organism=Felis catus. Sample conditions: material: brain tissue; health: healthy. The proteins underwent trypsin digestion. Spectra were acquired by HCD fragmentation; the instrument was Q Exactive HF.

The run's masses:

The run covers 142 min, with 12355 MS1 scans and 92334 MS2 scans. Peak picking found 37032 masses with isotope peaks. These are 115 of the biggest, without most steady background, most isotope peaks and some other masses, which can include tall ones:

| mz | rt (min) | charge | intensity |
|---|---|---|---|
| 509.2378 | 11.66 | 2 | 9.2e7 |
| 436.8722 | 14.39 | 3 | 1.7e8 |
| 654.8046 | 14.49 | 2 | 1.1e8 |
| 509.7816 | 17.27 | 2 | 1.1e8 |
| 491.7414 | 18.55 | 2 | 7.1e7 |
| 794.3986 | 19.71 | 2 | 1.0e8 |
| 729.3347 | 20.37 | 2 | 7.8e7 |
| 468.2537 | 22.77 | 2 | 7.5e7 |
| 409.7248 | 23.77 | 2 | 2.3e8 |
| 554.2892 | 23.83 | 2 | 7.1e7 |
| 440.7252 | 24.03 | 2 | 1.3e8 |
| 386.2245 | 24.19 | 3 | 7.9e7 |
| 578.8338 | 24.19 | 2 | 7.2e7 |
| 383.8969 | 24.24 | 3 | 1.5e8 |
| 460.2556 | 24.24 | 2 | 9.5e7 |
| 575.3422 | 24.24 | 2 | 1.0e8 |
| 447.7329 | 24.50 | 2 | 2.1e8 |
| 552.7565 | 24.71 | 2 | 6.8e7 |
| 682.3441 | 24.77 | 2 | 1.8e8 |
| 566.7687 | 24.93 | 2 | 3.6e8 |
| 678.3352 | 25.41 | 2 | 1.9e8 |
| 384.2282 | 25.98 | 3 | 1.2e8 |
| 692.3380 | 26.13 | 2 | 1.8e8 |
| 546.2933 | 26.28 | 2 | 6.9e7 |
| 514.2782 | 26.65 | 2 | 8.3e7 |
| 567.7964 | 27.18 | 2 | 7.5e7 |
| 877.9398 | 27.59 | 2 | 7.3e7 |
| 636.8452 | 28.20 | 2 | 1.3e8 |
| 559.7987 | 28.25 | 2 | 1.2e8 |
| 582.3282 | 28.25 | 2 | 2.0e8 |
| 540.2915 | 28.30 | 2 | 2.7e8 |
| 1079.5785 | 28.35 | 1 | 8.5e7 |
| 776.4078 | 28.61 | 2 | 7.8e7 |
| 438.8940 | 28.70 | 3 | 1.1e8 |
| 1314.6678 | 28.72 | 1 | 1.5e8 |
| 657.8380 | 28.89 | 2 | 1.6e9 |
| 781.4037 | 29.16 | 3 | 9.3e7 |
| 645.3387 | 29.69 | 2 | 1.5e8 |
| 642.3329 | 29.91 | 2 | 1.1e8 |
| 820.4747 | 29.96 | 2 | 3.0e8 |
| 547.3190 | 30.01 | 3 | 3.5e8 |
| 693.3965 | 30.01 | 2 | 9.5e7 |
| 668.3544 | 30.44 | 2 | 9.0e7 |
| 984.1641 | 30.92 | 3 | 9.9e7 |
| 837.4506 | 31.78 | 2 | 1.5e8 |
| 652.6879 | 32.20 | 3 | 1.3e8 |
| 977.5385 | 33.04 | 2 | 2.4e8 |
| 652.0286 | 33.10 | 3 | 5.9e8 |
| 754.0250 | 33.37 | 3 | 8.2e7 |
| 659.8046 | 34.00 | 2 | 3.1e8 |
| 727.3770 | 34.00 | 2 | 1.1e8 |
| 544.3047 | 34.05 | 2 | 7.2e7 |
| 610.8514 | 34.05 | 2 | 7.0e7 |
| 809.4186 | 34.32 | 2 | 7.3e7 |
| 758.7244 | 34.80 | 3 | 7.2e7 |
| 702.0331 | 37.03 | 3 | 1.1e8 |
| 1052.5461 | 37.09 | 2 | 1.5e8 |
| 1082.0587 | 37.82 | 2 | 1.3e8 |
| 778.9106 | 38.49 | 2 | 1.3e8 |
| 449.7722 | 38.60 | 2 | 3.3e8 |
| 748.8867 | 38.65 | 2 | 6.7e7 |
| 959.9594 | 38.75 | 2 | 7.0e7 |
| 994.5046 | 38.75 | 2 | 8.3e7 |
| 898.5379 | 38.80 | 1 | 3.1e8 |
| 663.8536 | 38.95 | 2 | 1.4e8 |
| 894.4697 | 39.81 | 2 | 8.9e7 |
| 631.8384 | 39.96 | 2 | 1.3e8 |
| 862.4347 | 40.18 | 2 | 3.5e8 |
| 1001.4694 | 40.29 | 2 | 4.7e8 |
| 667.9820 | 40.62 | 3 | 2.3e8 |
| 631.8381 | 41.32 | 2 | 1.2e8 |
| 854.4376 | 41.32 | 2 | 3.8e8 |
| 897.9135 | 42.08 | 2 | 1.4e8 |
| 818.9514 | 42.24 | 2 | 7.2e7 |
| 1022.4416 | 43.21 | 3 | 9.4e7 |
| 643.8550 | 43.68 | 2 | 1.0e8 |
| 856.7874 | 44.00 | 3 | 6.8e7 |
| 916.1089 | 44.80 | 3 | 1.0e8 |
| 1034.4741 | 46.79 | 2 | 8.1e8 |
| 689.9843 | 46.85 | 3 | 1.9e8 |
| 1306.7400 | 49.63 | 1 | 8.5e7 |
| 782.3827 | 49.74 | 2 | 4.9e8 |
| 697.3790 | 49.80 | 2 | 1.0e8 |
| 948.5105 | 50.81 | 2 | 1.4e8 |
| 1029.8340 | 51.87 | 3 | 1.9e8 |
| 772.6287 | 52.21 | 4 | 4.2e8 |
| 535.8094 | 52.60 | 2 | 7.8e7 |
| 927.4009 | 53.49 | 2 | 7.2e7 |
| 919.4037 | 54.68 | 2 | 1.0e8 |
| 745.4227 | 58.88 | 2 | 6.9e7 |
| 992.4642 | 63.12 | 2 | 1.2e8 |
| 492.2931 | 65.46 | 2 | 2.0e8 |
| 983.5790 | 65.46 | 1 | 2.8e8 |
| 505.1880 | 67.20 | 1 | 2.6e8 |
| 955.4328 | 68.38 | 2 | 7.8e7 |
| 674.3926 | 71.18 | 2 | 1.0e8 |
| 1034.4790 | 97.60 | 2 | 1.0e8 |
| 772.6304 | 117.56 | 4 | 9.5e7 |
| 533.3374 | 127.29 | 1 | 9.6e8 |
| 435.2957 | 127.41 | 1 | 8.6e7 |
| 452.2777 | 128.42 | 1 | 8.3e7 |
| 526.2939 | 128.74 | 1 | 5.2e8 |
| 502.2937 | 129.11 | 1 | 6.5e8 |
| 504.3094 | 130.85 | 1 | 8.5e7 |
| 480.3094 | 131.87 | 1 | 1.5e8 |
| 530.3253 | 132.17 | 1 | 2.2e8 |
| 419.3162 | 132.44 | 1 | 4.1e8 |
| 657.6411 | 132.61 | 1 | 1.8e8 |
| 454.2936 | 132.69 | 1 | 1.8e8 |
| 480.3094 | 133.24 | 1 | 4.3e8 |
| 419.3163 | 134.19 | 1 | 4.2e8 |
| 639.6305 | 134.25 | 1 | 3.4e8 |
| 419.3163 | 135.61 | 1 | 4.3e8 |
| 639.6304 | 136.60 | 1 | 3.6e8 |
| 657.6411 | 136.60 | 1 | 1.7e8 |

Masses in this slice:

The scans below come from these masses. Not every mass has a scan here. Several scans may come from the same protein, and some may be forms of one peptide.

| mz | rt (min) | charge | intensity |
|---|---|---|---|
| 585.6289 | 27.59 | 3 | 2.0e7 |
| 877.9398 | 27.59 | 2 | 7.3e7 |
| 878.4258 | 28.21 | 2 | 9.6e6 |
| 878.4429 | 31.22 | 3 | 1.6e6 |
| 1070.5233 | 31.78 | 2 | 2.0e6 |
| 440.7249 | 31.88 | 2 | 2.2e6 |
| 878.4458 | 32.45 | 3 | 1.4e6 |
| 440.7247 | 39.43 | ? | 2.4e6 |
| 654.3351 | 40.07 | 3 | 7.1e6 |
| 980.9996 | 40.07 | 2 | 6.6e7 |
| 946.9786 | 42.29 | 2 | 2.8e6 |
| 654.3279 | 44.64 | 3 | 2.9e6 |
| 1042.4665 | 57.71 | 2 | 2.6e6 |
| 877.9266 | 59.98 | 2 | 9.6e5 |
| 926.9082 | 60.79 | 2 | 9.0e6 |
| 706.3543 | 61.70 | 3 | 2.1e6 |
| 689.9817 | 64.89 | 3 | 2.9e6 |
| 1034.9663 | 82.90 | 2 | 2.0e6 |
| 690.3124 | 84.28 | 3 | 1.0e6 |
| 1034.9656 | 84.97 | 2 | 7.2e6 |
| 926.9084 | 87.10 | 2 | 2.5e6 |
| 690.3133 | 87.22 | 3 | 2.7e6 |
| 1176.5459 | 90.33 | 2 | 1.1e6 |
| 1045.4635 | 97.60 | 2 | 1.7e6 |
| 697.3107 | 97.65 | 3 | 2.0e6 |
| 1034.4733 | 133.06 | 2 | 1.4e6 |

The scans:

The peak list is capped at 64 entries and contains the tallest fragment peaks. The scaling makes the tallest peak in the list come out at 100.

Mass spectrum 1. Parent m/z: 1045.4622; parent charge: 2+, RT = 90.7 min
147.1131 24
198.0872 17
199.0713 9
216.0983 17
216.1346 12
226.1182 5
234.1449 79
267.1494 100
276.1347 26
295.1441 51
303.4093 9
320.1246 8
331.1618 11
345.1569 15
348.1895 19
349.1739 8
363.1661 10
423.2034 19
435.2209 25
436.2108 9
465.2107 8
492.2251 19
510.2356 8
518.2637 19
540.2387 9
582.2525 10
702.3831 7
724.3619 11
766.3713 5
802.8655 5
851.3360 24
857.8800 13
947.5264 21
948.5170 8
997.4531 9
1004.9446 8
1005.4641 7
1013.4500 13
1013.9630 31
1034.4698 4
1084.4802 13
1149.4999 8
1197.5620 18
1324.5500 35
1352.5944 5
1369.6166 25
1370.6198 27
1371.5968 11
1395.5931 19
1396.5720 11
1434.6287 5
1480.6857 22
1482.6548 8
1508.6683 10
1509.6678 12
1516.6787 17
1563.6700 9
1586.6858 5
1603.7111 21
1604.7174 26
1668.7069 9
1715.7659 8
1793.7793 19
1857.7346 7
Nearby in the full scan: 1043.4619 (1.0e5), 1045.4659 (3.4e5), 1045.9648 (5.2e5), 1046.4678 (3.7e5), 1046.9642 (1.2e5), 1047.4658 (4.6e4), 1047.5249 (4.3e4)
Top hit: FFQSFGDLSSADAIM(ox)SNSK with a sodium ion in place of a proton (+21.982 Da) (unlocalised)
Confidence in the match: 90%
Annotated peaks: a2 = 267.1494, y2 = 234.1449, b2 = 295.1441, b12 = 1324.5500, y14-CH4SO isotope = 1370.6198, int. FQ = 276.1347, y4 = 435.2209, y14-CH4SO = 1369.6166, y1 = 147.1131, b3 = 423.2034, b4-H2O = 492.2251, b13 = 1395.5931, y3 = 348.1895, int. QS-H2O = 198.0872, int. QS = 216.0983, int. FQS-H2O = 345.1569, y2-H2O = 216.1346, b14 isotope = 1509.6678, y3-NH3 = 331.1618, b14 = 1508.6683, y5 = 582.2525, int. FQS = 363.1661, y15-NH3 = 1563.6700, y10-CH4SO = 997.4531, b4 = 510.2356, int. FGD = 320.1246, y7-CH4SO = 702.3831, y7 = 766.3713

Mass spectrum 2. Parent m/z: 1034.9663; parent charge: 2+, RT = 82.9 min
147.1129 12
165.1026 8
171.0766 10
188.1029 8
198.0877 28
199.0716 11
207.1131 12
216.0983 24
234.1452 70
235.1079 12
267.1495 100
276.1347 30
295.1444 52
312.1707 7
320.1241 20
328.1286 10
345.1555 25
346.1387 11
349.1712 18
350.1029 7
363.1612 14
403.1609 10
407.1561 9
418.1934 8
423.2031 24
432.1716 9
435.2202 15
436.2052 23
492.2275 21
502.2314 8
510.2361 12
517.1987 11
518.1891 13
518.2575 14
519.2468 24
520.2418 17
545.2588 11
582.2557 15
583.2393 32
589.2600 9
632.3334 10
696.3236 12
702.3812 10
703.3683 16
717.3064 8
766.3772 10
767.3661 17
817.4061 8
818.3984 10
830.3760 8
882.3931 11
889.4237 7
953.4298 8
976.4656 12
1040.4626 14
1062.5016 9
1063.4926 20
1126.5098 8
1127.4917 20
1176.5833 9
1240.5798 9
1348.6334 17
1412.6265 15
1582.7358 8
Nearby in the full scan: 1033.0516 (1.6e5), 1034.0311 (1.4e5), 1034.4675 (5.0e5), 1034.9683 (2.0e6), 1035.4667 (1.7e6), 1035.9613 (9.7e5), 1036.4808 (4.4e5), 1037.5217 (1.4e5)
Relative to scan 1, this peptide measures about 20.99 Da lighter. Recurring here: that scan's b2, b3, b4, y1 and y2.
Top hit: FFQSFGDLSSADAIM(ox)SN(deam)SK
Confidence in the match: 99%
Annotated peaks: a2 = 267.1495, y2 = 234.1452, b2 = 295.1444, y5 = 583.2393, int. FQ = 276.1347, int. QS-H2O = 198.0877, b3 = 423.2031, int. QS = 216.0983, y4 = 436.2052, b4-H2O = 492.2275, y11 = 1127.4917, int. FGD = 320.1241, y11-CH4SO = 1063.4926, y3 = 349.1712, y14-CH4SO = 1348.6334, y7 = 767.3661, y7-CH4SO = 703.3683, y14 = 1412.6265, y10 = 1040.4626, int. SF = 235.1079, int. SF-CO = 207.1131, y6 = 696.3236, y10-CH4SO = 976.4656, b4 = 510.2361, y1 = 147.1129, y8 = 882.3931, y12-CH4SO = 1176.5833, y12 = 1240.5798, int. SFGD = 407.1561, y16-CH4SO = 1582.7358, int. QS-CO = 188.1029, y9 = 953.4298, y4-H2O = 418.1934, y9-CH4SO = 889.4237, int. M(ox)SN(deam) = 350.1029

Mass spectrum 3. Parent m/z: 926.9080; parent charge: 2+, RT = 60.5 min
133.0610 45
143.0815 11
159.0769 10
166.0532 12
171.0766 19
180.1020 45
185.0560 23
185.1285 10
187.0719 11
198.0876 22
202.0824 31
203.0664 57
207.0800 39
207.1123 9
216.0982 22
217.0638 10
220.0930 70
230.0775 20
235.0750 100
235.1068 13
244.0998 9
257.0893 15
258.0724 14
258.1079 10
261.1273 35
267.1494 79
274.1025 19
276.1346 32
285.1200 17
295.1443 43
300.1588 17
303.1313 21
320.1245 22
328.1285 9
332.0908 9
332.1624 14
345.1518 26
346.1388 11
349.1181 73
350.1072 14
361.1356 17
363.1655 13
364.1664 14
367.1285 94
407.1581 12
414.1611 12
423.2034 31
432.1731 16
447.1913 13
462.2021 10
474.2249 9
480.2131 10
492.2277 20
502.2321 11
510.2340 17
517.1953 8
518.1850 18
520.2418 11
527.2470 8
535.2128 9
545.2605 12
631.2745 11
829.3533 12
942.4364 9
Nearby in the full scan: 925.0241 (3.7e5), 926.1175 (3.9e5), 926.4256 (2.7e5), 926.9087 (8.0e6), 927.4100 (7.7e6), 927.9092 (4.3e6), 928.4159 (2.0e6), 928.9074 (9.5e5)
Compared with scan 2, the neutral mass is about 216.12 Da lighter. Recurring here: scan 2's b2, b3 and b4. Shifted by that mass: that scan's y4 to 220.0930 (y2 here), y5 to 367.1285 (y3 here), y6 to 480.2131 (y4 here).
Top hit: FFQSFGDLSSADAIM(ox)SN
Confidence in the match: 99%
Annotated peaks: int. M(ox)S = 235.0750, y3 = 367.1285, a2 = 267.1494, y3-H2O = 349.1181, y2 = 220.0930, y2-NH3 = 203.0664, y1 = 133.0610, b2 = 295.1443, int. M(ox)S-CO = 207.0800, int. IM(ox) = 261.1273, int. FQ = 276.1346, y2-H2O = 202.0824, b3 = 423.2034, int. QS-H2O = 198.0876, int. QS = 216.0982, int. FGD = 320.1245, y3-CH4SO = 303.1313, b4-H2O = 492.2277, int. SAD = 274.1025, int. SSAD = 361.1356, b4 = 510.2340, int. AIM(ox) = 332.1624, int. SF = 235.1068, int. DAIM(ox) = 447.1913, int. FQS = 363.1655, int. SFGD = 407.1581, b7 = 829.3533, int. AD = 187.0719, int. SA = 159.0769, int. M(ox)S-H2O = 217.0638, y4 = 480.2131, y4-H2O = 462.2021, int. AI = 185.1285, int. ADA = 258.1079, b8 = 942.4364, int. SF-CO = 207.1123

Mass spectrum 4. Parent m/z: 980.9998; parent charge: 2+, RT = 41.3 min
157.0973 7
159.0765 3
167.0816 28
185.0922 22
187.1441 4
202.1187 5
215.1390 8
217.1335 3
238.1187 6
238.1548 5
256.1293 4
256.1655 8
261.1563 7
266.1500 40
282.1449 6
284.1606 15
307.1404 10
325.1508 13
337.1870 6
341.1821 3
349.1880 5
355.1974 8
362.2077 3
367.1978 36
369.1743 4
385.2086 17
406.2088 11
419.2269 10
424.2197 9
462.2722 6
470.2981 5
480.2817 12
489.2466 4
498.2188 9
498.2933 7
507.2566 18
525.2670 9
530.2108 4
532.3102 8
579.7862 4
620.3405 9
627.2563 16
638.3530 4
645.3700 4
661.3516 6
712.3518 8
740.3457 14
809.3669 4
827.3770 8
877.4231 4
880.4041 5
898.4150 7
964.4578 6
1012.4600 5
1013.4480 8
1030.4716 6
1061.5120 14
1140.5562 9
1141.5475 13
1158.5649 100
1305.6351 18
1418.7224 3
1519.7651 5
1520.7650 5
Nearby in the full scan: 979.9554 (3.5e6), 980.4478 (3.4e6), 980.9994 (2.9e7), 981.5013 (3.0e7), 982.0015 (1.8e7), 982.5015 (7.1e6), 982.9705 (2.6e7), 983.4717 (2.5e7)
Top hit: SAPSVTLFPPSSEELSANK
Confidence in the match: 99%
Annotated peaks: y11 = 1158.5649, int. PSV-H2O = 266.1500, y12 = 1305.6351, int. PSVT = 385.2086, int. PSV = 284.1606, y10 = 1061.5120, b4-H2O = 325.1508, y11-NH3 = 1141.5475, y4 = 419.2269, b5-H2O = 424.2197, y11-H2O = 1140.5562, int. PPSSE = 498.2188, b6-H2O = 525.2670, y5 = 532.3102, int. APSV = 355.1974, int. PSVTL = 498.2933, y2 = 261.1563, int. PPS = 282.1449, b3-H2O = 238.1187, y6 = 661.3516, y9 = 964.4578, y14 isotope = 1520.7650, y14 = 1519.7651, b3 = 256.1293, y8 = 877.4231, y11^2 = 579.7862, b7-H2O = 638.3530, int. PPSS = 369.1743, int. PSSEE = 530.2108, y13 = 1418.7224, int. TLF = 362.2077, b2 = 159.0765

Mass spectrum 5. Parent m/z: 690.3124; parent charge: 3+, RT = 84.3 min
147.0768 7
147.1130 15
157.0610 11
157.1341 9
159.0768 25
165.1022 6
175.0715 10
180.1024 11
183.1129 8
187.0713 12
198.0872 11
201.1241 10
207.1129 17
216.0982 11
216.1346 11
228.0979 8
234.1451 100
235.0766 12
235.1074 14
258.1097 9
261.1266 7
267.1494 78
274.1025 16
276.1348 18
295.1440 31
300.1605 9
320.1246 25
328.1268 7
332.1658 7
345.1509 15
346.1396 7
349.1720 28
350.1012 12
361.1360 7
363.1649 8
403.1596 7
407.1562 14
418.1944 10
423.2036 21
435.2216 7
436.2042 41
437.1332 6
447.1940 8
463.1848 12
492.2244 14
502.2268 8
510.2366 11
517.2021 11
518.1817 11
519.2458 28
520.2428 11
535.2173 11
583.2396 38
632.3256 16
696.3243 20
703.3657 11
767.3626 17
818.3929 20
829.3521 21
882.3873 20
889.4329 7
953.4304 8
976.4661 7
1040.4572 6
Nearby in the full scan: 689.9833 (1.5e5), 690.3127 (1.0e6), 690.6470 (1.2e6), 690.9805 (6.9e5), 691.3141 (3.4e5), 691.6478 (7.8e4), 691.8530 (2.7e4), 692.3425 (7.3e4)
The same neutral mass as scan 2, at another charge. Shared peaks include scan 2's y3, y4, y5, y6, y7, y8, y9 and y10.
Top hit: FFQSFGDLSSADAIM(ox)SN(deam)SK
Confidence in the match: 99%
Annotated peaks: y2 = 234.1451, a2 = 267.1494, y4 = 436.2042, y5 = 583.2396, b2 = 295.1440, y3 = 349.1720, int. SA = 159.0768, int. FGD = 320.1246, b3 = 423.2036, b7 = 829.3521, y6 = 696.3243, y8 = 882.3873, y8-CH4SO = 818.3929, int. FQ = 276.1348, y7 = 767.3626, int. SF-CO = 207.1129, int. SAD = 274.1025, y6-CH4SO = 632.3256, y1 = 147.1130, int. SFGD = 407.1562, b4-H2O = 492.2244, int. SF = 235.1074, int. M(ox)SN(deam) = 350.1012, int. M(ox)S = 235.0766, int. IM(ox)SN(deam) = 463.1848, int. AD = 187.0713, int. SS-H2O = 157.0610, int. QS-H2O = 198.0872, b4 = 510.2366, y2-H2O = 216.1346, y7-CH4SO = 703.3657, int. QS = 216.0982, y4-H2O = 418.1944, int. LS = 201.1241, int. SS = 175.0715, int. ADA = 258.1097, y9 = 953.4304, int. FQS = 363.1649, int. DAIM(ox) = 447.1940, int. LS-H2O = 183.1129, int. IM(ox) = 261.1266, int. SSAD = 361.1360, y9-CH4SO = 889.4329, int. SS-CO = 147.0768, int. AIM(ox) = 332.1658, int. M(ox)SN(deam)S = 437.1332, y10 = 1040.4572

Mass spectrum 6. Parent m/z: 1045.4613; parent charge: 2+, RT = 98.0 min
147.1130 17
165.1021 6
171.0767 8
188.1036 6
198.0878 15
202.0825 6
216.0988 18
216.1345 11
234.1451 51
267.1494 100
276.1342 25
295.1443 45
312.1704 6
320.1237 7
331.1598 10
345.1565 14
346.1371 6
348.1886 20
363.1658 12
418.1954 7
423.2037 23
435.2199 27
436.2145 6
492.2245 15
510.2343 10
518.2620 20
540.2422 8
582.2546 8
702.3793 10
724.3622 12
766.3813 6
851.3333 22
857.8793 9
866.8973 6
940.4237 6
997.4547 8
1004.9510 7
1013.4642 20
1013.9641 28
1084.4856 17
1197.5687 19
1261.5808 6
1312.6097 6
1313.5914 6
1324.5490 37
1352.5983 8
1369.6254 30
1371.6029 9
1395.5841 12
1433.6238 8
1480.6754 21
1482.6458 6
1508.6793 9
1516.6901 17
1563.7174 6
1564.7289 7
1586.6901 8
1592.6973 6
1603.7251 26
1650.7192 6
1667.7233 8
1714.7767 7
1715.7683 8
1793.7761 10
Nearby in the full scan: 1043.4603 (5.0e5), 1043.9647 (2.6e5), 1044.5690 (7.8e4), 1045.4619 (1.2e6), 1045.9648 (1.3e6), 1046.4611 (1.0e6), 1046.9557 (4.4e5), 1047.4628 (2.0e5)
The same precursor as scan 1, but 7 min later. Recurring here: that scan's b13, b14, y1, y2, y3, y4, y5 and y7.
Top hit: FFQSFGDLSSADAIM(ox)SNSK plus a sodium ion in place of a proton (+21.982 Da), site not determined
Confidence in the match: 90%
Annotated peaks: a2 = 267.1494, y2 = 234.1451, b2 = 295.1443, b12 = 1324.5490, y14-CH4SO = 1369.6254, p-CH4SO^2 isotope = 1013.9641, y4 = 435.2199, y16-CH4SO = 1603.7251, int. FQ = 276.1342, b3 = 423.2037, a14 = 1480.6754, y3 = 348.1886, p-CH4SO^2 = 1013.4642, y5-CH4SO = 518.2620, y12-CH4SO = 1197.5687, int. QS = 216.0988, y15-CH4SO = 1516.6901, y1 = 147.1130, y11-CH4SO = 1084.4856, int. QS-H2O = 198.0878, b4-H2O = 492.2245, int. FQS-H2O = 345.1565, b13 = 1395.5841, int. FQS = 363.1658, y2-H2O = 216.1345, b4 = 510.2343, y7-CH4SO = 702.3793, y3-NH3 = 331.1598, b14 = 1508.6793, y10-CH4SO = 997.4547, y14 = 1433.6238, y5 = 582.2546, y16 = 1667.7233, int. FGD = 320.1237, y4-NH3 = 418.1954, int. QS-CO = 188.1036, y7 = 766.3813, y13-CH4SO = 1312.6097, int. SN = 202.0825, y12 = 1261.5808

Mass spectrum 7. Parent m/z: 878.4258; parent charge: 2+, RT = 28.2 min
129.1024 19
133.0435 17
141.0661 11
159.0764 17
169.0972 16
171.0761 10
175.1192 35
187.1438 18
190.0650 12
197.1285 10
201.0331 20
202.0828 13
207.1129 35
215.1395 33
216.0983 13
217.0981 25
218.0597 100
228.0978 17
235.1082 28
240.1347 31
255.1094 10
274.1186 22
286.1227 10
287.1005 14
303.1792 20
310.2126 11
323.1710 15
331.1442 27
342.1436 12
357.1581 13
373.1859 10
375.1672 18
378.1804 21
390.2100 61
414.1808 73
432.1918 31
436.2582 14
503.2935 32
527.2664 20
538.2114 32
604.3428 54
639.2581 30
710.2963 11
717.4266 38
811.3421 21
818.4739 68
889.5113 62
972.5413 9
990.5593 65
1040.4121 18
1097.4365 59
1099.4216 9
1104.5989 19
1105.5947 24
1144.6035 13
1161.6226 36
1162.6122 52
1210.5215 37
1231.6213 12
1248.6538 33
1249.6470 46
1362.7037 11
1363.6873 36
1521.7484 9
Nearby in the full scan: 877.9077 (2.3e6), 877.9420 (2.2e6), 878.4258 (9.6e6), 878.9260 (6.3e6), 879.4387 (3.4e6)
Top hit: FSGTN(deam)SGNTATLTISGAR
Confidence in the match: 55%
Other candidates: FSGTNSGN(deam)TATLTISGAR (confidence 40%)
Too few site-determining ions to place the modification firmly.
Annotated peaks for the first candidate: y8 = 818.4739, y10 = 990.5593, y9 = 889.5113, y4 = 390.2100, y6 = 604.3428, y13 isotope = 1249.6470, y7 = 717.4266, y14 = 1363.6873, y12 = 1161.6226, a2 = 207.1129, y1 = 175.1192, y13 = 1248.6538, int. TL = 215.1395, y5 = 503.2935, b2 = 235.1082, b2-H2O = 217.0981, y11 isotope = 1105.5947, b3-H2O = 274.1186, y3 = 303.1792, y11 = 1104.5989, b4-H2O = 375.1672, int. TL-CO = 187.1438, int. GT = 159.0764, y9-H2O^2 = 436.2582, y12-NH3 = 1144.6035, int. NT = 216.0983, y13-NH3 = 1231.6213, int. GT-H2O = 141.0661, int. TL-H2O = 197.1285, y4-NH3 = 373.1859, y10-H2O = 972.5413, y16 = 1521.7484

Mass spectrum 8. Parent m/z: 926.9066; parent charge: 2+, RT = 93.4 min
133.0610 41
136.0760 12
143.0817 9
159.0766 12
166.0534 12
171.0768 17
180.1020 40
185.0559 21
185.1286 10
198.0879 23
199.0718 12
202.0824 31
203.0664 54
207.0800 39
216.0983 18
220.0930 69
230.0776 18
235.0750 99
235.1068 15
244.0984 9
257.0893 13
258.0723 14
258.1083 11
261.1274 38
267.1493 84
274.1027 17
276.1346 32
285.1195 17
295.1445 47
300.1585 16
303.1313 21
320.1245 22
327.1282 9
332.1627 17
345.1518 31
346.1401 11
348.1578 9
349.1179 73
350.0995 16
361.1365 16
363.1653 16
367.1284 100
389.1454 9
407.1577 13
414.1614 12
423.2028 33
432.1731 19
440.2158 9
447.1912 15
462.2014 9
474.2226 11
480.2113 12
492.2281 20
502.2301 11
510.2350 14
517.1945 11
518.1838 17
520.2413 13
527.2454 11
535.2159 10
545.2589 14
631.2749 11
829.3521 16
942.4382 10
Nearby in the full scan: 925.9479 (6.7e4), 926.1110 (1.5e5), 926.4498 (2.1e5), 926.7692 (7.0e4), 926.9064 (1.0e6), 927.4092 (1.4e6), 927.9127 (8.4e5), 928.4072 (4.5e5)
Same precursor as scan 3, but 33 min later. Recurring here: that scan's b3, b4, b7, b8, y1, y2, y3 and y4.
Top hit: FFQSFGDLSSADAIM(ox)SN
Confidence in the match: 99%
Annotated peaks: y3 = 367.1284, int. M(ox)S = 235.0750, a2 = 267.1493, y3-H2O = 349.1179, y2 = 220.0930, y2-NH3 = 203.0664, b2 = 295.1445, y1 = 133.0610, int. M(ox)S-CO = 207.0800, int. IM(ox) = 261.1274, b3 = 423.2028, int. FQ = 276.1346, y2-H2O = 202.0824, int. QS-H2O = 198.0879, int. FGD = 320.1245, y3-CH4SO = 303.1313, b4-H2O = 492.2281, int. QS = 216.0983, int. AIM(ox) = 332.1627, int. SAD = 274.1027, int. SSAD = 361.1365, int. FQS = 363.1653, b7 = 829.3521, y3-NH3 = 350.0995, int. DAIM(ox) = 447.1912, int. SF = 235.1068, b4 = 510.2350, int. SFGD = 407.1577, int. SA = 159.0766, y4 = 480.2113, int. ADA = 258.1083, int. AI = 185.1286, b8 = 942.4382, int. IM(ox)S = 348.1578, y4-H2O = 462.2014

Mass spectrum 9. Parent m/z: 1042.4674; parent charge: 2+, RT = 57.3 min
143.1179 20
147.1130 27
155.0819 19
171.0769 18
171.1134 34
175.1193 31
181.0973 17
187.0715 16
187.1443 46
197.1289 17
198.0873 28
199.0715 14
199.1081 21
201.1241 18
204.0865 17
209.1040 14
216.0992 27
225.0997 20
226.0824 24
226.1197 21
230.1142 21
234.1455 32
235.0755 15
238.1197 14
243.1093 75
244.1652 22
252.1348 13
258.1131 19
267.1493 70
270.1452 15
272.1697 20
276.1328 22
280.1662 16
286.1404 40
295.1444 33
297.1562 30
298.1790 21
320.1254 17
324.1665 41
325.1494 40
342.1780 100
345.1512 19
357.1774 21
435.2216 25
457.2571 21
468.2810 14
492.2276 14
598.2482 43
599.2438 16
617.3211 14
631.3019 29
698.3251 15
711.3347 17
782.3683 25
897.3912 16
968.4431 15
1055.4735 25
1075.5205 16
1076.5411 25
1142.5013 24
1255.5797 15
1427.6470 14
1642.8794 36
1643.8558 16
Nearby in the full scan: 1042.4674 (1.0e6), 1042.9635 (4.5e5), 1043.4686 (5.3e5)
Compared with scan 6, the neutral mass is about 5.99 Da lighter. The peaks in common include that scan's b2, y1, y2 and y4. Shifted by that mass: scan 6's y12 to 1255.5797, y14 to 1427.6470.
Top hit: FFQSFGDLSSADAIM(diox)SNSK
Confidence in the match: 90%
Annotated peaks: a2 = 267.1493, y5 = 598.2482, int. GDL = 286.1404, b2 = 295.1444, y2 = 234.1455, y1 = 147.1130, y4 = 435.2216, y7 = 782.3683, y10 = 1055.4735, y11 = 1142.5013, y6 = 711.3347, int. FGD = 320.1254, y8 = 897.3912, y9 = 968.4431, y12 = 1255.5797, y14 = 1427.6470, b4-H2O = 492.2276

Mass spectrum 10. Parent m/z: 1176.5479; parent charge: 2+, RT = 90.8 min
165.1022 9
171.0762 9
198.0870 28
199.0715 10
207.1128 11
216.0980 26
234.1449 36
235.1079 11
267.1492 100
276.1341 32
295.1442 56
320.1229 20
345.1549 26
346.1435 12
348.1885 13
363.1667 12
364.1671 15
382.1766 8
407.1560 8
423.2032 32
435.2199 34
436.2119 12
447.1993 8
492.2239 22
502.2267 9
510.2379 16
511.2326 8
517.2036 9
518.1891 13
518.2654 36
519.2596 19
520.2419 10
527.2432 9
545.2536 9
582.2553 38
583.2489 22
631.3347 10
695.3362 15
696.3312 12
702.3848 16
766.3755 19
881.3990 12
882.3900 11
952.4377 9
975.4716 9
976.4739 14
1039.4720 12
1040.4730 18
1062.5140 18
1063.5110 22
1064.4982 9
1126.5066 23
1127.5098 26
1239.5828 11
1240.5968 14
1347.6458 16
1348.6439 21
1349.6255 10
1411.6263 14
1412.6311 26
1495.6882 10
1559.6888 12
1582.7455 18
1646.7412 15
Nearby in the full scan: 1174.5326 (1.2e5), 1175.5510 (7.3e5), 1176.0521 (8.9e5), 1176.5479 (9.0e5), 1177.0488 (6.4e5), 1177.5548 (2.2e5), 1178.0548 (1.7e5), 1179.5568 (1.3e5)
Against scan 1, this peptide measures about 262.17 Da heavier. Shared peaks include that scan's y2, y3, y4, y5 and y7.
Top hit: QRFFQSFGDLSSADAIM(ox)SNSK
Confidence in the match: 99%
Annotated peaks: y5 = 582.2553, y2 = 234.1449, y4 = 435.2199, int. FFQ = 423.2032, y11 isotope = 1127.5098, int. FQS-H2O = 345.1549, y11 = 1126.5066, y14-CH4SO isotope = 1348.6439, int. FGD = 320.1229, y7 = 766.3755, y14-CH4SO = 1347.6458, int. FFQS = 510.2379, y6 = 695.3362, y14 = 1411.6263, y12 isotope = 1240.5968, y3 = 348.1885, y10 = 1039.4720, y8 = 881.3990, int. FQS = 363.1667, y12 = 1239.5828, y10^2 = 520.2419, y10-CH4SO = 975.4716, y9 = 952.4377, y10-H2O^2 = 511.2326, int. SFGD = 407.1560

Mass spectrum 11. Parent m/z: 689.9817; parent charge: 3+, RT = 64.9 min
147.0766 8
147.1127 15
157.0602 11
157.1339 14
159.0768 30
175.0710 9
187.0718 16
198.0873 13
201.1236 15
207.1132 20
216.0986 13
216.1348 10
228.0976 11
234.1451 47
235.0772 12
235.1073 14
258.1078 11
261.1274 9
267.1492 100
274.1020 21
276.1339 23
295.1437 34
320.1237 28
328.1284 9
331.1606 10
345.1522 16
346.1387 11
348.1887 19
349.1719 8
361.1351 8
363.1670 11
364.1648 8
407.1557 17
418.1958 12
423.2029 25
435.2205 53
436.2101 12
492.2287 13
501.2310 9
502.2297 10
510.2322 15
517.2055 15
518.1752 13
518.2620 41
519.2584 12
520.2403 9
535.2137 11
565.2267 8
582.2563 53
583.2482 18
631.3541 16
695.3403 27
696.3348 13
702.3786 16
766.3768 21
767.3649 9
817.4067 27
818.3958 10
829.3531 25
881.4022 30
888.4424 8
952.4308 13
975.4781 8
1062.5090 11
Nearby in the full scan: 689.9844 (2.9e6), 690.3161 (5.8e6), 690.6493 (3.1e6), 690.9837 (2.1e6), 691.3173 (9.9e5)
Relative to scan 5, this peptide measures about 0.99 Da lighter. The peaks in common include that scan's b2, b3, b4, b7, y1 and y2. Shifted by that mass: scan 5's y3 to 348.1887, y4 to 435.2205, y5 to 582.2563, y6 to 695.3403, y7 to 766.3768.
Top hit: FFQSFGDLSSADAIM(ox)SNSK
Confidence in the match: 99%
Annotated peaks: a2 = 267.1492, y4 = 435.2205, y5 = 582.2563, y2 = 234.1451, b2 = 295.1437, y8 = 881.4022, int. SA = 159.0768, int. FGD = 320.1237, y8-CH4SO = 817.4067, y6 = 695.3403, b3 = 423.2029, b7 = 829.3531, int. FQ = 276.1339, y7 = 766.3768, int. SAD = 274.1020, int. SF-CO = 207.1132, y3 = 348.1887, int. SFGD = 407.1557, y7-CH4SO = 702.3786, int. AD = 187.0718, b4 = 510.2322, int. LS = 201.1236, y1 = 147.1127, int. SF = 235.1073, int. QS-H2O = 198.0873, int. QS = 216.0986, b4-H2O = 492.2287, y4-NH3 = 418.1958, int. M(ox)S = 235.0772, int. FQS = 363.1670, int. SS-H2O = 157.0602, y11-CH4SO = 1062.5090, int. ADA = 258.1078, y2-H2O = 216.1348, y3-NH3 = 331.1606, int. SS = 175.0710, y10^2 = 520.2403, int. IM(ox) = 261.1274, int. SS-CO = 147.0766, y5-NH3 = 565.2267, int. SSAD = 361.1351, y10-CH4SO = 975.4781, y9-CH4SO = 888.4424

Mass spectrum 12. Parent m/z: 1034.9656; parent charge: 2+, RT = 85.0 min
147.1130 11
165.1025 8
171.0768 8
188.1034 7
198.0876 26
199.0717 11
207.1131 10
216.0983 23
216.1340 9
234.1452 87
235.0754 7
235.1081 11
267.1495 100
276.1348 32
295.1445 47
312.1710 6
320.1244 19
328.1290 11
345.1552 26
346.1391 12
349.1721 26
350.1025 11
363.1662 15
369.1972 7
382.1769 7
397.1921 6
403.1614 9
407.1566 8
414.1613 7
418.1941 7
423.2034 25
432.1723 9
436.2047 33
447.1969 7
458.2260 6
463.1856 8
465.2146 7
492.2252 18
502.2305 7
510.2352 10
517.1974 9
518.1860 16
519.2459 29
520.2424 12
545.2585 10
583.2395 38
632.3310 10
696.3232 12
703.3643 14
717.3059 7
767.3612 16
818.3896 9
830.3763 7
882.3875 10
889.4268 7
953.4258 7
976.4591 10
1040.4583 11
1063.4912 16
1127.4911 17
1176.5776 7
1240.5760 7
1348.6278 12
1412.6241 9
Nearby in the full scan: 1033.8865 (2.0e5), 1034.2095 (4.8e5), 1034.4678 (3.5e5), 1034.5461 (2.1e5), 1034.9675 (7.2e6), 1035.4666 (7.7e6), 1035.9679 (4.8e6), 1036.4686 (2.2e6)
Same neutral mass as scan 5, in a different charge state. The peaks in common include that scan's y3, y4, y5, y6, y7, y8, y9 and y10.
Top hit: FFQSFGDLSSADAIM(ox)SN(deam)SK
Confidence in the match: 99%
Annotated peaks: a2 = 267.1495, y2 = 234.1452, b2 = 295.1445, y5 = 583.2395, y4 = 436.2047, int. FQ = 276.1348, y3 = 349.1721, int. QS-H2O = 198.0876, int. FQS-H2O = 345.1552, b3 = 423.2034, int. QS = 216.0983, int. FGD = 320.1244, b4-H2O = 492.2252, y11 = 1127.4911, y11-CH4SO = 1063.4912, y7 = 767.3612, int. FQS = 363.1662, y7-CH4SO = 703.3643, y14-CH4SO = 1348.6278, y6 = 696.3232, int. SF = 235.1081, int. M(ox)SN(deam) = 350.1025, y10 = 1040.4583, y1 = 147.1130, b4 = 510.2352, int. SF-CO = 207.1131, y8 = 882.3875, y10-CH4SO = 976.4591, y14 = 1412.6241, y8-CH4SO = 818.3896, y2-H2O = 216.1340, int. IM(ox)SN(deam) = 463.1856, int. SFGD = 407.1566, y9 = 953.4258, int. QS-CO = 188.1034, int. M(ox)S = 235.0754, y12 = 1240.5760, y12-CH4SO = 1176.5776, y4-H2O = 418.1941, y9-CH4SO = 889.4268

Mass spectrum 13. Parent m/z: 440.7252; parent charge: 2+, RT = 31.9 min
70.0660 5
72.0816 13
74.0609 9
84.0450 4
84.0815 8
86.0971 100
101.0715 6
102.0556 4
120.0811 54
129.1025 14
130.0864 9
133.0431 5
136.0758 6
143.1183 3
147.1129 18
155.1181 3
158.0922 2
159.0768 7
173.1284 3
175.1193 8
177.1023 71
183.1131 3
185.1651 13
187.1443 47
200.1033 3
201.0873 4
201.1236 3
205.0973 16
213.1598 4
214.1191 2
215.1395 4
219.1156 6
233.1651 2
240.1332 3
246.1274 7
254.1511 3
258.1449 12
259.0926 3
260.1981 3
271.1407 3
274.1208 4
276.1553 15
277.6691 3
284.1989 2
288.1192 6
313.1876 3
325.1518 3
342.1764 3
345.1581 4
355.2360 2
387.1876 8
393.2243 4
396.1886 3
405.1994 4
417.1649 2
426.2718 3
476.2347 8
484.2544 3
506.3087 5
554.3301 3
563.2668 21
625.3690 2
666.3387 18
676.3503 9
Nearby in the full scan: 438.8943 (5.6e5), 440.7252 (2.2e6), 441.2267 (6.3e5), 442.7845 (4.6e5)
Top hit: GFLSAEEK
Confidence in the match: 99%
Annotated peaks: L/I immonium = 86.0971, a2 = 177.1023, F immonium = 120.0811, y5 = 563.2668, y1 = 147.1129, b2 = 205.0973, y2 = 276.1553, y1-H2O = 129.1025, y2-H2O = 258.1449, y6 = 676.3503, y1-NH3 = 130.0864, K-NH3 immonium = 84.0815, y3-H2O = 387.1876, y4 = 476.2347, int. SA = 159.0768, int. SAE = 288.1192, E immonium = 102.0556, E-H2O immonium = 84.0450, int. AE = 201.0873, y3 = 405.1994, int. LS-CO = 173.1284, int. EE = 259.0926, int. LS = 201.1236, int. LS-H2O = 183.1131, int. SAEE = 417.1649

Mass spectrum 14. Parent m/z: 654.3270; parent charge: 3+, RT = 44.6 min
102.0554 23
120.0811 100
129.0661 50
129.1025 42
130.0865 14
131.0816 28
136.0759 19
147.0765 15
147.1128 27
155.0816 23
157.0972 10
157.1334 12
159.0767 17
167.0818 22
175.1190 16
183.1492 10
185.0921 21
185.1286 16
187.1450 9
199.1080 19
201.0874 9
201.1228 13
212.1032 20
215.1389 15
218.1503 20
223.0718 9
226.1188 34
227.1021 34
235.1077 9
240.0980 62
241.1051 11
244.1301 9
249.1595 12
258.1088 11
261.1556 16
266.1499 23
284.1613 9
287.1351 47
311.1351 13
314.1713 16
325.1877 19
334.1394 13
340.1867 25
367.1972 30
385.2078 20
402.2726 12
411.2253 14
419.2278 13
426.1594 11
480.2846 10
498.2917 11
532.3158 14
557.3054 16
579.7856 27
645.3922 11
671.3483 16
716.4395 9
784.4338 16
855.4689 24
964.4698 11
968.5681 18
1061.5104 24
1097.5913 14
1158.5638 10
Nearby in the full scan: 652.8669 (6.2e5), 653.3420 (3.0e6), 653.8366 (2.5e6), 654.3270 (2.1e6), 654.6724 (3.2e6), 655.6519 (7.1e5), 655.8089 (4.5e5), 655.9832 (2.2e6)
Same neutral mass as scan 4, in a different charge state, but 3 min later. Shared peaks include scan 4's b2, y2, y4, y10, y11 and y11^2.
Top hit: SAPSVTLFPPSSEELSANK
Confidence in the match: 90%
Annotated peaks: F immonium = 120.0811, y1-H2O = 129.1025, y2^2 = 131.0816, y1 = 147.1128, y11^2 = 579.7856, y10 = 1061.5104, int. PSV-H2O = 266.1499, E immonium = 102.0554, int. PSVT = 385.2078, b2 = 159.0767, y2 = 261.1556, y1-NH3 = 130.0865, y4 = 419.2278, int. PSVTL = 498.2917, y11 = 1158.5638, y2-NH3 = 244.1301, int. PSV = 284.1613

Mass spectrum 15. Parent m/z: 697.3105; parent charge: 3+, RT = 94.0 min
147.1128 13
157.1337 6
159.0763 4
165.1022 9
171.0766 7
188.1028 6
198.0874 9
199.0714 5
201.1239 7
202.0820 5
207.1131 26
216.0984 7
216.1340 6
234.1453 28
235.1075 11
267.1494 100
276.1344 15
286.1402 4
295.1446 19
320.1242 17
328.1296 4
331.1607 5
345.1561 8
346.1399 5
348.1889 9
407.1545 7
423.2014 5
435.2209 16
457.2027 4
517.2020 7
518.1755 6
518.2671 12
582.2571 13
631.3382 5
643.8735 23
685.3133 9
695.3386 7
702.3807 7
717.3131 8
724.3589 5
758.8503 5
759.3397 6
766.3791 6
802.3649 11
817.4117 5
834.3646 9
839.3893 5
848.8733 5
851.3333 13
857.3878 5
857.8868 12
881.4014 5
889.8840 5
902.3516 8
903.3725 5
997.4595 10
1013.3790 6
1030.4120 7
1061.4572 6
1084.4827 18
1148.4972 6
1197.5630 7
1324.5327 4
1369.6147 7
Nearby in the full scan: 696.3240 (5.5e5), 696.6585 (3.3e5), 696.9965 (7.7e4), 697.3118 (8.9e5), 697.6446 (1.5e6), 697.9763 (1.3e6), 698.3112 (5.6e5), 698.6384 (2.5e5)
Same neutral mass as scan 1, in a different charge state, but 3 min later. Shared peaks include scan 1's b2, b3, y1, y2, y3, y4, y5 and y7.
Top hit: FFQSFGDLSSADAIM(ox)SNSK, carrying a sodium ion in place of a proton (+21.982 Da) at an undetermined site
Confidence in the match: 90%
Annotated peaks: a2 = 267.1494, y2 = 234.1453, int. SF-CO = 207.1131, b2 = 295.1446, y11-CH4SO = 1084.4827, int. FGD = 320.1242, y4 = 435.2209, int. FQ = 276.1344, y5 = 582.2571, y1 = 147.1128, y16-CH4SO^2 = 802.3649, int. SF = 235.1075, y10-CH4SO = 997.4595, y3 = 348.1889, int. QS-H2O = 198.0874, y14-CH4SO^2 = 685.3133, y16^2 = 834.3646, y14^2 = 717.3131, int. QS = 216.0984, y6 = 695.3386, y14-CH4SO = 1369.6147, y7-CH4SO = 702.3807, int. LS = 201.1239, int. SFGD = 407.1545, y7 = 766.3791, y11 = 1148.4972, y2-H2O = 216.1340, int. QS-CO = 188.1028, y10 = 1061.4572, b3 = 423.2014, y8-CH4SO = 839.3893, y17-NH3^2 = 889.8840, y3-NH3 = 331.1607, y6-CH4SO = 631.3382, int. SN = 202.0820, int. GDL = 286.1402, int. SA = 159.0763

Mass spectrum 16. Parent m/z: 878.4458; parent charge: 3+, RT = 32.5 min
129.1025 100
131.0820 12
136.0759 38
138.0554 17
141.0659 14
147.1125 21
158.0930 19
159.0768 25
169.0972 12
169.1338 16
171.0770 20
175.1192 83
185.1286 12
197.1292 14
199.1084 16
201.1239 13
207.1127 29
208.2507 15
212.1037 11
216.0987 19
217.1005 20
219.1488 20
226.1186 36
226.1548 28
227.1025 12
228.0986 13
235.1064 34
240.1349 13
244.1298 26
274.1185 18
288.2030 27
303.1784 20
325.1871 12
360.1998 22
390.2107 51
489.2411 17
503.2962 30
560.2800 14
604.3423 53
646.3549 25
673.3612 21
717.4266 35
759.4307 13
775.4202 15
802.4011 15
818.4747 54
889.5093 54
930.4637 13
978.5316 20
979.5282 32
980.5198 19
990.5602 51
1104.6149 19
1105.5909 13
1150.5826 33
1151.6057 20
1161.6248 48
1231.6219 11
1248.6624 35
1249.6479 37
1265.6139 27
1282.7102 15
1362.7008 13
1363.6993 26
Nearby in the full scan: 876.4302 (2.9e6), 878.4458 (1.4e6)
Top hit: RPSGIPDRFSGTNSGNTATLTISGAR
Confidence in the match: 99%
Annotated peaks: y1 = 175.1192, y9 = 889.5093, y8 = 818.4747, y6 = 604.3423, y4 = 390.2107, y10 = 990.5602, y12 = 1161.6248, y13 = 1248.6624, y7 = 717.4266, y5 = 503.2962, y3 = 303.1784, int. SGA = 216.0987, y1-NH3 = 158.0930, y14 = 1362.7008, y13-NH3 = 1231.6219

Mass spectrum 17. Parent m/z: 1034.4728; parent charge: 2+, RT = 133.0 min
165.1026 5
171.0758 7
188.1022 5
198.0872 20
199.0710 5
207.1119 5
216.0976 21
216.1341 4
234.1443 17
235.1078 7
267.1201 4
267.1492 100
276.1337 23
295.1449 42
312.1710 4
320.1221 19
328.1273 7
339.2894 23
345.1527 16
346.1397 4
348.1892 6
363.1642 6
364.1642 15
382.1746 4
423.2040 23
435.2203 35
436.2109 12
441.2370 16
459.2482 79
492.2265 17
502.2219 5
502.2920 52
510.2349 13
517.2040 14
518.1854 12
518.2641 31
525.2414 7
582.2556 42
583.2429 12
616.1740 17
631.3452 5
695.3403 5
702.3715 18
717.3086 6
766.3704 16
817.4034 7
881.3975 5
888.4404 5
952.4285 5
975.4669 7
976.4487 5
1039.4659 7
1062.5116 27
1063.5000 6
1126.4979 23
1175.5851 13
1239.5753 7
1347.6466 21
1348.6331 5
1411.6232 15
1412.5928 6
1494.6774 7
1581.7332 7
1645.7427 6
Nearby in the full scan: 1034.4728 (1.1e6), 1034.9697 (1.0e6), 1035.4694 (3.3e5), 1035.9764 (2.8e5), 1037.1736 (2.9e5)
The same neutral mass as scan 11, in a different charge state, but 68 min later. Recurring here: that scan's b4, y2, y3, y4, y5, y6, y7 and y8.
Top hit: FFQSFGDLSSADAIM(ox)SNSK
Confidence in the match: 99%
Annotated peaks: a2 = 267.1492, b2 = 295.1449, y5 = 582.2556, y4 = 435.2203, y11-CH4SO = 1062.5116, y11 = 1126.4979, b3 = 423.2040, int. FGD = 320.1221, b4-H2O = 492.2265, y2 = 234.1443, int. FQS-H2O = 345.1527, y7 = 766.3704, y14 = 1411.6232, b4 = 510.2349, y12-CH4SO = 1175.5851, y16-CH4SO = 1581.7332, y12 = 1239.5753, y8-CH4SO = 817.4034, y10 = 1039.4659, y10-CH4SO = 975.4669, int. FQS = 363.1642, y3 = 348.1892, y16 = 1645.7427, y9-CH4SO = 888.4404, y6 = 695.3403, y8 = 881.3975, y9 = 952.4285, y2-H2O = 216.1341

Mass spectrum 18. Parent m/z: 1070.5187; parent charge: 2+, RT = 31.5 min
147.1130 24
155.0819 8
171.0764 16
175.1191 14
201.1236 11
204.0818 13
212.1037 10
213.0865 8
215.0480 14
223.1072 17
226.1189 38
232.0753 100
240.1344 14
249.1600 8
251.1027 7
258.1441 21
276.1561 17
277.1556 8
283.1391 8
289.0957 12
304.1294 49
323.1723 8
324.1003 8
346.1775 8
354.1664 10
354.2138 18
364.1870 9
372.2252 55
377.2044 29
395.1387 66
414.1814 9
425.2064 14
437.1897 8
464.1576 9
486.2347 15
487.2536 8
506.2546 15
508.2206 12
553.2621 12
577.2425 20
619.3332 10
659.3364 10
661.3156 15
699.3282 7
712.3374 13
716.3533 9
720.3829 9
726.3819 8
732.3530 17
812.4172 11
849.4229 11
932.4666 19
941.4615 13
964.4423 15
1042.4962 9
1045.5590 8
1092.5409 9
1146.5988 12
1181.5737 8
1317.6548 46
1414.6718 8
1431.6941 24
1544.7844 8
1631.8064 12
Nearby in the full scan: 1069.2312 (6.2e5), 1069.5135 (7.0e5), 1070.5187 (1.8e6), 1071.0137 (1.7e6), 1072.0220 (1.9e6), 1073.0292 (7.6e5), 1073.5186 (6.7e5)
Top hit: SYQC(cam)QAQQTISLASSDPQK
Confidence in the match: 98%
Annotated peaks: y3 = 372.2252, y1 = 147.1130, y2-NH3 = 258.1441, y9 = 932.4666, y3-H2O = 354.2138, a2 = 223.1072, y7 = 732.3530, y6 = 661.3156, y11 = 1146.5988, y4 = 487.2536, y10 = 1045.5590, b2 = 251.1027
Another precursor seems to contribute: AC(cam)YLSINPQKDETLETEK [z=2] - b2 = 232.0753, y2 = 276.1561, y3 = 377.2044, b3 = 395.1387, b4 = 508.2206, y5 = 619.3332, y6 = 720.3829, y7 = 849.4229, y8 = 964.4423, y9 = 1092.5409, y11 = 1317.6548, y12 = 1431.6941, y13 = 1544.7844, y14 = 1631.8064

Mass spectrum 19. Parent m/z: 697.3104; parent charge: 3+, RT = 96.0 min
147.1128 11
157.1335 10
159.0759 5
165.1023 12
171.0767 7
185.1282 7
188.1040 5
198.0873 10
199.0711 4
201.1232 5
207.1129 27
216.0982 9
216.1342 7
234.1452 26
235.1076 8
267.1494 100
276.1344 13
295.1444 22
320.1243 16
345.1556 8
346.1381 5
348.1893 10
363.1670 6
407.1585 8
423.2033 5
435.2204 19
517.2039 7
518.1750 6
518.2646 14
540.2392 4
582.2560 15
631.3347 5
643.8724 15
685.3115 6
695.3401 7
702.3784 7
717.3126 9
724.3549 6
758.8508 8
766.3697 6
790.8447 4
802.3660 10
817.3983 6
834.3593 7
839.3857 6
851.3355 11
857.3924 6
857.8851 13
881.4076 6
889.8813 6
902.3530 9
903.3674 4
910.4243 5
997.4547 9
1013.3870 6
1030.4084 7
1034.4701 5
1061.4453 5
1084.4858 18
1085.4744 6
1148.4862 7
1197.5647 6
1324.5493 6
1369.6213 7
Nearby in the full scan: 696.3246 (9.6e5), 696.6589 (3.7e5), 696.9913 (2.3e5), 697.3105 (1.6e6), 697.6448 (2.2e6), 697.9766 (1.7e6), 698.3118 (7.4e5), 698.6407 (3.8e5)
Same precursor as scan 15, but 2 min later. Recurring here: scan 15's y4, y5, y6, y7, y10, y11, y14^2 and y16^2.
Top hit: FFQSFGDLSSADAIM(ox)SNSK plus a sodium ion in place of a proton (+21.982 Da), site not determined
Confidence in the match: 90%
Annotated peaks: a2 = 267.1494, int. SF-CO = 207.1129, y2 = 234.1452, b2 = 295.1444, y4 = 435.2204, y11-CH4SO = 1084.4858, int. FGD = 320.1243, y5 = 582.2560, int. FQ = 276.1344, y1 = 147.1128, int. AI-CO = 157.1335, int. QS-H2O = 198.0873, y16-CH4SO^2 = 802.3660, y3 = 348.1893, y10-CH4SO = 997.4547, int. QS = 216.0982, y14^2 = 717.3126, int. SFGD = 407.1585, int. SF = 235.1076, y15-CH4SO^2 = 758.8508, int. FQS-H2O = 345.1556, y2-H2O = 216.1342, y6 = 695.3401, y16^2 = 834.3593, y7-CH4SO = 702.3784, y14-CH4SO = 1369.6213, int. AI = 185.1282, y11 = 1148.4862, y14-CH4SO^2 = 685.3115, y7 = 766.3697, y8-CH4SO = 839.3857, y17-NH3^2 = 889.8813, int. FQS = 363.1670, b12 = 1324.5493, y10 = 1061.4453, int. LS = 201.1232, b3 = 423.2033, int. QS-CO = 188.1040, int. SA = 159.0759, y9-CH4SO = 910.4243, y15^2 = 790.8447

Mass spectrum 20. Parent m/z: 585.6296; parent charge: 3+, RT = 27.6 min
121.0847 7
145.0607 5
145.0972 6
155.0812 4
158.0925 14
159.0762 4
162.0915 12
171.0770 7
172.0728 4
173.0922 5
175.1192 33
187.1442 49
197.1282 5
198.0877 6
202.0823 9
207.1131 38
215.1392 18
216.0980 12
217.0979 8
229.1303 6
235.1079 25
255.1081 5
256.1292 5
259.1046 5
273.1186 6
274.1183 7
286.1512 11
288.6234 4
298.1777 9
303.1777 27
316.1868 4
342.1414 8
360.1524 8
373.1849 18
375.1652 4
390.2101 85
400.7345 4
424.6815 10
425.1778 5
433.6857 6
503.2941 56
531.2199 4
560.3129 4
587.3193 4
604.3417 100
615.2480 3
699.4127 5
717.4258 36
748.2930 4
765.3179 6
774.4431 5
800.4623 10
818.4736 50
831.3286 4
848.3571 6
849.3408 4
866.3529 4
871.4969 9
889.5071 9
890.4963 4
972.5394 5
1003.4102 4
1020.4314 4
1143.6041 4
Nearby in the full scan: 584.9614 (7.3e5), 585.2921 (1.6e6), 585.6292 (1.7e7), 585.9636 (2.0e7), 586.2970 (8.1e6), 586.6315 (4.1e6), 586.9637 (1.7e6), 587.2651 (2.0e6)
Compared with scan 16, this peptide measures about 878.45 Da lighter. Shared peaks include scan 16's y1, y3, y4, y5, y6, y7, y8 and y9.
Top hit: FSGTNSGNTATLTISGAR
Confidence in the match: 99%
Annotated peaks: y6 = 604.3417, y4 = 390.2101, y5 = 503.2941, y8 = 818.4736, int. TL-CO = 187.1442, a2 = 207.1131, y7 = 717.4258, y1 = 175.1192, y3 = 303.1777, b2 = 235.1079, y4-NH3 = 373.1849, int. TL = 215.1392, y1-NH3 = 158.0925, int. TN = 216.0980, y3-NH3 = 286.1512, y8-H2O = 800.4623, y9-H2O = 871.4969, y9 = 889.5071, int. TLT-H2O = 298.1777, int. NS = 202.0823, b2-H2O = 217.0979, int. SGTN = 360.1524, b3-H2O = 274.1183, int. TN-H2O = 198.0877, y2-NH3 = 229.1303, int. GTN = 273.1186, b8 = 765.3179, b9-H2O = 848.3571, int. TA-CO = 145.0972, y10-H2O = 972.5394, int. SG = 145.0607, int. TA = 173.0922, int. GTN-H2O = 255.1081, int. TL-H2O = 197.1282, y7-H2O = 699.4127, int. NSG = 259.1046, y12-H2O = 1143.6041, int. TLT = 316.1868, b11-H2O = 1020.4314, int. GT = 159.0762, b4-H2O = 375.1652, b8-NH3 = 748.2930, b9-NH3 = 849.3408, y6-NH3 = 587.3193, int. TA-H2O = 155.0812, y8-H2O^2 = 400.7345, int. GN = 172.0728

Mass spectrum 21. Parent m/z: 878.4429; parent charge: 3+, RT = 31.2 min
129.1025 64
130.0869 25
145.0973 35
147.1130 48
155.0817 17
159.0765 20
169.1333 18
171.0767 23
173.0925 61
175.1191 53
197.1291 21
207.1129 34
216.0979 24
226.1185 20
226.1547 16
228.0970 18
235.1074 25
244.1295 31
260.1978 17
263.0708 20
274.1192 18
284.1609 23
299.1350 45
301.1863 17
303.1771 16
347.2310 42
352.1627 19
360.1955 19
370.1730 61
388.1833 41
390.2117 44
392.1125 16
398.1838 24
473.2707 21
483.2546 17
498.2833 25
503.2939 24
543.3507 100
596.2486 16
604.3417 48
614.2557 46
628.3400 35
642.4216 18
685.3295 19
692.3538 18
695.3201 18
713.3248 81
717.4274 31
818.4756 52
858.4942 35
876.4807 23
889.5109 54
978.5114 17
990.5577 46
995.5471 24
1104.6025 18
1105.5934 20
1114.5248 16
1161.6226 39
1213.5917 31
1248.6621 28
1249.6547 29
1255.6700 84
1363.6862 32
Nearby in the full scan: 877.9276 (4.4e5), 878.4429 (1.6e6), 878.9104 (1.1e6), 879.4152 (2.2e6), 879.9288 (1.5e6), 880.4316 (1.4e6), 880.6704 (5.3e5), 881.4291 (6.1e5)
Same precursor as scan 16. Recurring here: scan 16's y5, y6, y7, y8, y9, y10, y12 and y13.
Top hit: RPSGIPDRFSGTNSGNTATLTISGAR
Confidence in the match: 90%
Annotated peaks: y9 = 889.5109, y1 = 175.1191, y8 = 818.4756, y6 = 604.3417, y10 = 990.5577, y4 = 390.2117, int. NTAT = 388.1833, y12 = 1161.6226, y7 = 717.4274, y13 isotope = 1249.6547, y13 = 1248.6621, int. SGA = 216.0979, y5 = 503.2939, y11 = 1104.6025, y3 = 303.1771

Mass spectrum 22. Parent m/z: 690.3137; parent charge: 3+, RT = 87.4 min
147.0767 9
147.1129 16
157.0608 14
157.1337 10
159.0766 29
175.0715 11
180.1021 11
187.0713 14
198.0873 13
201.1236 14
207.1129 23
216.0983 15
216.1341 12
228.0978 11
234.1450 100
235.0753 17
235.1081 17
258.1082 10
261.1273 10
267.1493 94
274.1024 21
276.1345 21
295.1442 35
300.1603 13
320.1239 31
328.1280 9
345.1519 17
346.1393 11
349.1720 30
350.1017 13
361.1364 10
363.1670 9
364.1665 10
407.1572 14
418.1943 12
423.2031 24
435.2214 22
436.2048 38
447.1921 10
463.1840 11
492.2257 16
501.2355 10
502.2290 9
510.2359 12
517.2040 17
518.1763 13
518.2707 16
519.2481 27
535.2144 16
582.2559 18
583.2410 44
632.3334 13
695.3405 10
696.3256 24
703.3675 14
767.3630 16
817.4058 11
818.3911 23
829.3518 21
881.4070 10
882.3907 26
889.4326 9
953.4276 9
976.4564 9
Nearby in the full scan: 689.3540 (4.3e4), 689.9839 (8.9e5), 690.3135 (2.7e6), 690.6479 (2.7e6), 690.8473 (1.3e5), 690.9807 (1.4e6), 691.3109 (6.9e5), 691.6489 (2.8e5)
The same neutral mass as scan 2, at another charge, but 4 min later. Recurring here: that scan's y2, y3, y4, y5, y6, y7, y8 and y9.
Top hit: FFQSFGDLSSADAIM(ox)SN(deam)SK
Confidence in the match: 99%
Annotated peaks: y2 = 234.1450, a2 = 267.1493, y5 = 583.2410, y4 = 436.2048, b2 = 295.1442, int. FGD = 320.1239, y3 = 349.1720, int. SA = 159.0766, y8 = 882.3907, b3 = 423.2031, y6 = 696.3256, y8-CH4SO = 818.3911, int. SF-CO = 207.1129, int. FQ = 276.1345, b7 = 829.3518, int. SAD = 274.1024, int. M(ox)S = 235.0753, int. SF = 235.1081, y1 = 147.1129, y7 = 767.3630, b4-H2O = 492.2257, int. QS = 216.0983, int. SFGD = 407.1572, int. LS = 201.1236, y7-CH4SO = 703.3675, int. SS-H2O = 157.0608, int. AD = 187.0713, int. QS-H2O = 198.0873, int. M(ox)SN(deam) = 350.1017, b4 = 510.2359, y2-H2O = 216.1341, y4-H2O = 418.1943, int. SS = 175.0715, int. IM(ox)SN(deam) = 463.1840, int. SSAD = 361.1364, int. ADA = 258.1082, int. IM(ox) = 261.1273, int. DAIM(ox) = 447.1921, y9-CH4SO = 889.4326, y9 = 953.4276, int. FQS = 363.1670, y10-CH4SO = 976.4564, int. SS-CO = 147.0767

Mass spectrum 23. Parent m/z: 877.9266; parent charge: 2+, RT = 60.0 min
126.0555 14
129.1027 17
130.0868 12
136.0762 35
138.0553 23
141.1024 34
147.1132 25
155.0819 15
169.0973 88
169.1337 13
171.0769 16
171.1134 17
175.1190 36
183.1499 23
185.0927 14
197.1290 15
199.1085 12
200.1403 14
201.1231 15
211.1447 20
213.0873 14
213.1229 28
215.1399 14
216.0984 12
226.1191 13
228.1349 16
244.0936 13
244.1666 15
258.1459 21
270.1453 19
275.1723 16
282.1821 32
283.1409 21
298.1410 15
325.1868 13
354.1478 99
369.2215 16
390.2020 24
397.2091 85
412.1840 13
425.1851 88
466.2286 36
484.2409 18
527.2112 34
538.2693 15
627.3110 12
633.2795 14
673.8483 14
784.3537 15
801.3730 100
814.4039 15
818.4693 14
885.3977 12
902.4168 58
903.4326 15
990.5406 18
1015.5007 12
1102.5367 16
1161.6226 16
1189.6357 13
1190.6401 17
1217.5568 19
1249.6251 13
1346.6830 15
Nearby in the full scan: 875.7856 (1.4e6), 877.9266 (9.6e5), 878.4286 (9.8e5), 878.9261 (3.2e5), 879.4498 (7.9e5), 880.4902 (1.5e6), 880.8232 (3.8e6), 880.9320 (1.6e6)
The same neutral mass as scan 20, at another charge, but 32 min later. Recurring here: that scan's y1, y4 and y8.
Top hit: FSGTNSGNTATLTISGAR
Confidence in the match: 90%
Annotated peaks: y1 = 175.1190, y4 = 390.2020, y10 = 990.5406, y12 = 1161.6226, y8 = 818.4693

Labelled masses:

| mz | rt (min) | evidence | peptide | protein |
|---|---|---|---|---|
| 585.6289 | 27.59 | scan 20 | FSGTNSGNTATLTISGAR | Ig lambda variable (A0A291NH87) |
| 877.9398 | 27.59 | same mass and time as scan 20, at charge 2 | FSGTNSGNTATLTISGAR | Ig lambda variable (A0A291NH87) |
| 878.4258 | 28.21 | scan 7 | FSGTN(deam)SGNTATLTISGAR (site uncertain) | Ig lambda variable (A0A291NH87) |
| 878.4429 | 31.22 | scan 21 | RPSGIPDRFSGTNSGNTATLTISGAR | Ig lambda variable (A0A291NH87) |
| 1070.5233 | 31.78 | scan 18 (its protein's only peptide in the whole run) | SYQC(cam)QAQQTISLASSDPQK | LAMP5 (rests on one peptide) |
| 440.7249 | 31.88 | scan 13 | GFLSAEEK | a variant or close relative of HBB |
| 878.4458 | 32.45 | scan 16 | RPSGIPDRFSGTNSGNTATLTISGAR | Ig lambda variable (A0A291NH87) |
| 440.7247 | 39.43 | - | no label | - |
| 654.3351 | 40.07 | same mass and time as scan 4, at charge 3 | SAPSVTLFPPSSEELSANK | a variant or close relative of Ig lambda variable (A0A291NH87) |
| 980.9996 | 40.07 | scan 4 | SAPSVTLFPPSSEELSANK | a variant or close relative of Ig lambda variable (A0A291NH87) |
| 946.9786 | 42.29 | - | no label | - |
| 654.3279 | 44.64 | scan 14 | SAPSVTLFPPSSEELSANK | a variant or close relative of Ig lambda variable (A0A291NH87) |
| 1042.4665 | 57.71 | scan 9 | FFQSFGDLSSADAIM(diox)SNSK | a variant or close relative of HBB |
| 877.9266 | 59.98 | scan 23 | FSGTNSGNTATLTISGAR | Ig lambda variable (A0A291NH87) |
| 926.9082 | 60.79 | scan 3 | FFQSFGDLSSADAIM(ox)SN | a variant or close relative of HBB |
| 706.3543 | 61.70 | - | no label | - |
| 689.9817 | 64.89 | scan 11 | FFQSFGDLSSADAIM(ox)SNSK | a variant or close relative of HBB |
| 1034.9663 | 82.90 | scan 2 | FFQSFGDLSSADAIM(ox)SN(deam)SK | a variant or close relative of HBB |
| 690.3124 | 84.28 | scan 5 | FFQSFGDLSSADAIM(ox)SN(deam)SK | a variant or close relative of HBB |
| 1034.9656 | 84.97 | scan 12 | FFQSFGDLSSADAIM(ox)SN(deam)SK | a variant or close relative of HBB |
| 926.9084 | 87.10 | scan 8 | FFQSFGDLSSADAIM(ox)SN | a variant or close relative of HBB |
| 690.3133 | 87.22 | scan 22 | FFQSFGDLSSADAIM(ox)SN(deam)SK | a variant or close relative of HBB |
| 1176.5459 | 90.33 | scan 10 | QRFFQSFGDLSSADAIM(ox)SNSK | a variant or close relative of HBB |
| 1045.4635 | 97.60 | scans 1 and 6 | FFQSFGDLSSADAIM(ox)SNSK, carrying a sodium ion in place of a proton (+21.982 Da) at an undetermined site | a variant or close relative of HBB |
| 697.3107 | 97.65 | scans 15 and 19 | FFQSFGDLSSADAIM(ox)SNSK plus a sodium ion in place of a proton (+21.982 Da), site not determined | a variant or close relative of HBB |
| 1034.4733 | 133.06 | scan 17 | FFQSFGDLSSADAIM(ox)SNSK | a variant or close relative of HBB |

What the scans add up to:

- Scans 1, 2, 3, 5, 6, 8, 9, 10, 11, 12, 13, 15, 17, 19 and 22: 4 peptides of Hemoglobin subunit beta-A/B (HBB, P07412) or of its close relatives.
- Scans 4, 7, 14, 16, 20, 21 and 23: 3 peptides of Ig lambda variable (A0A291NH87) or of its close relatives.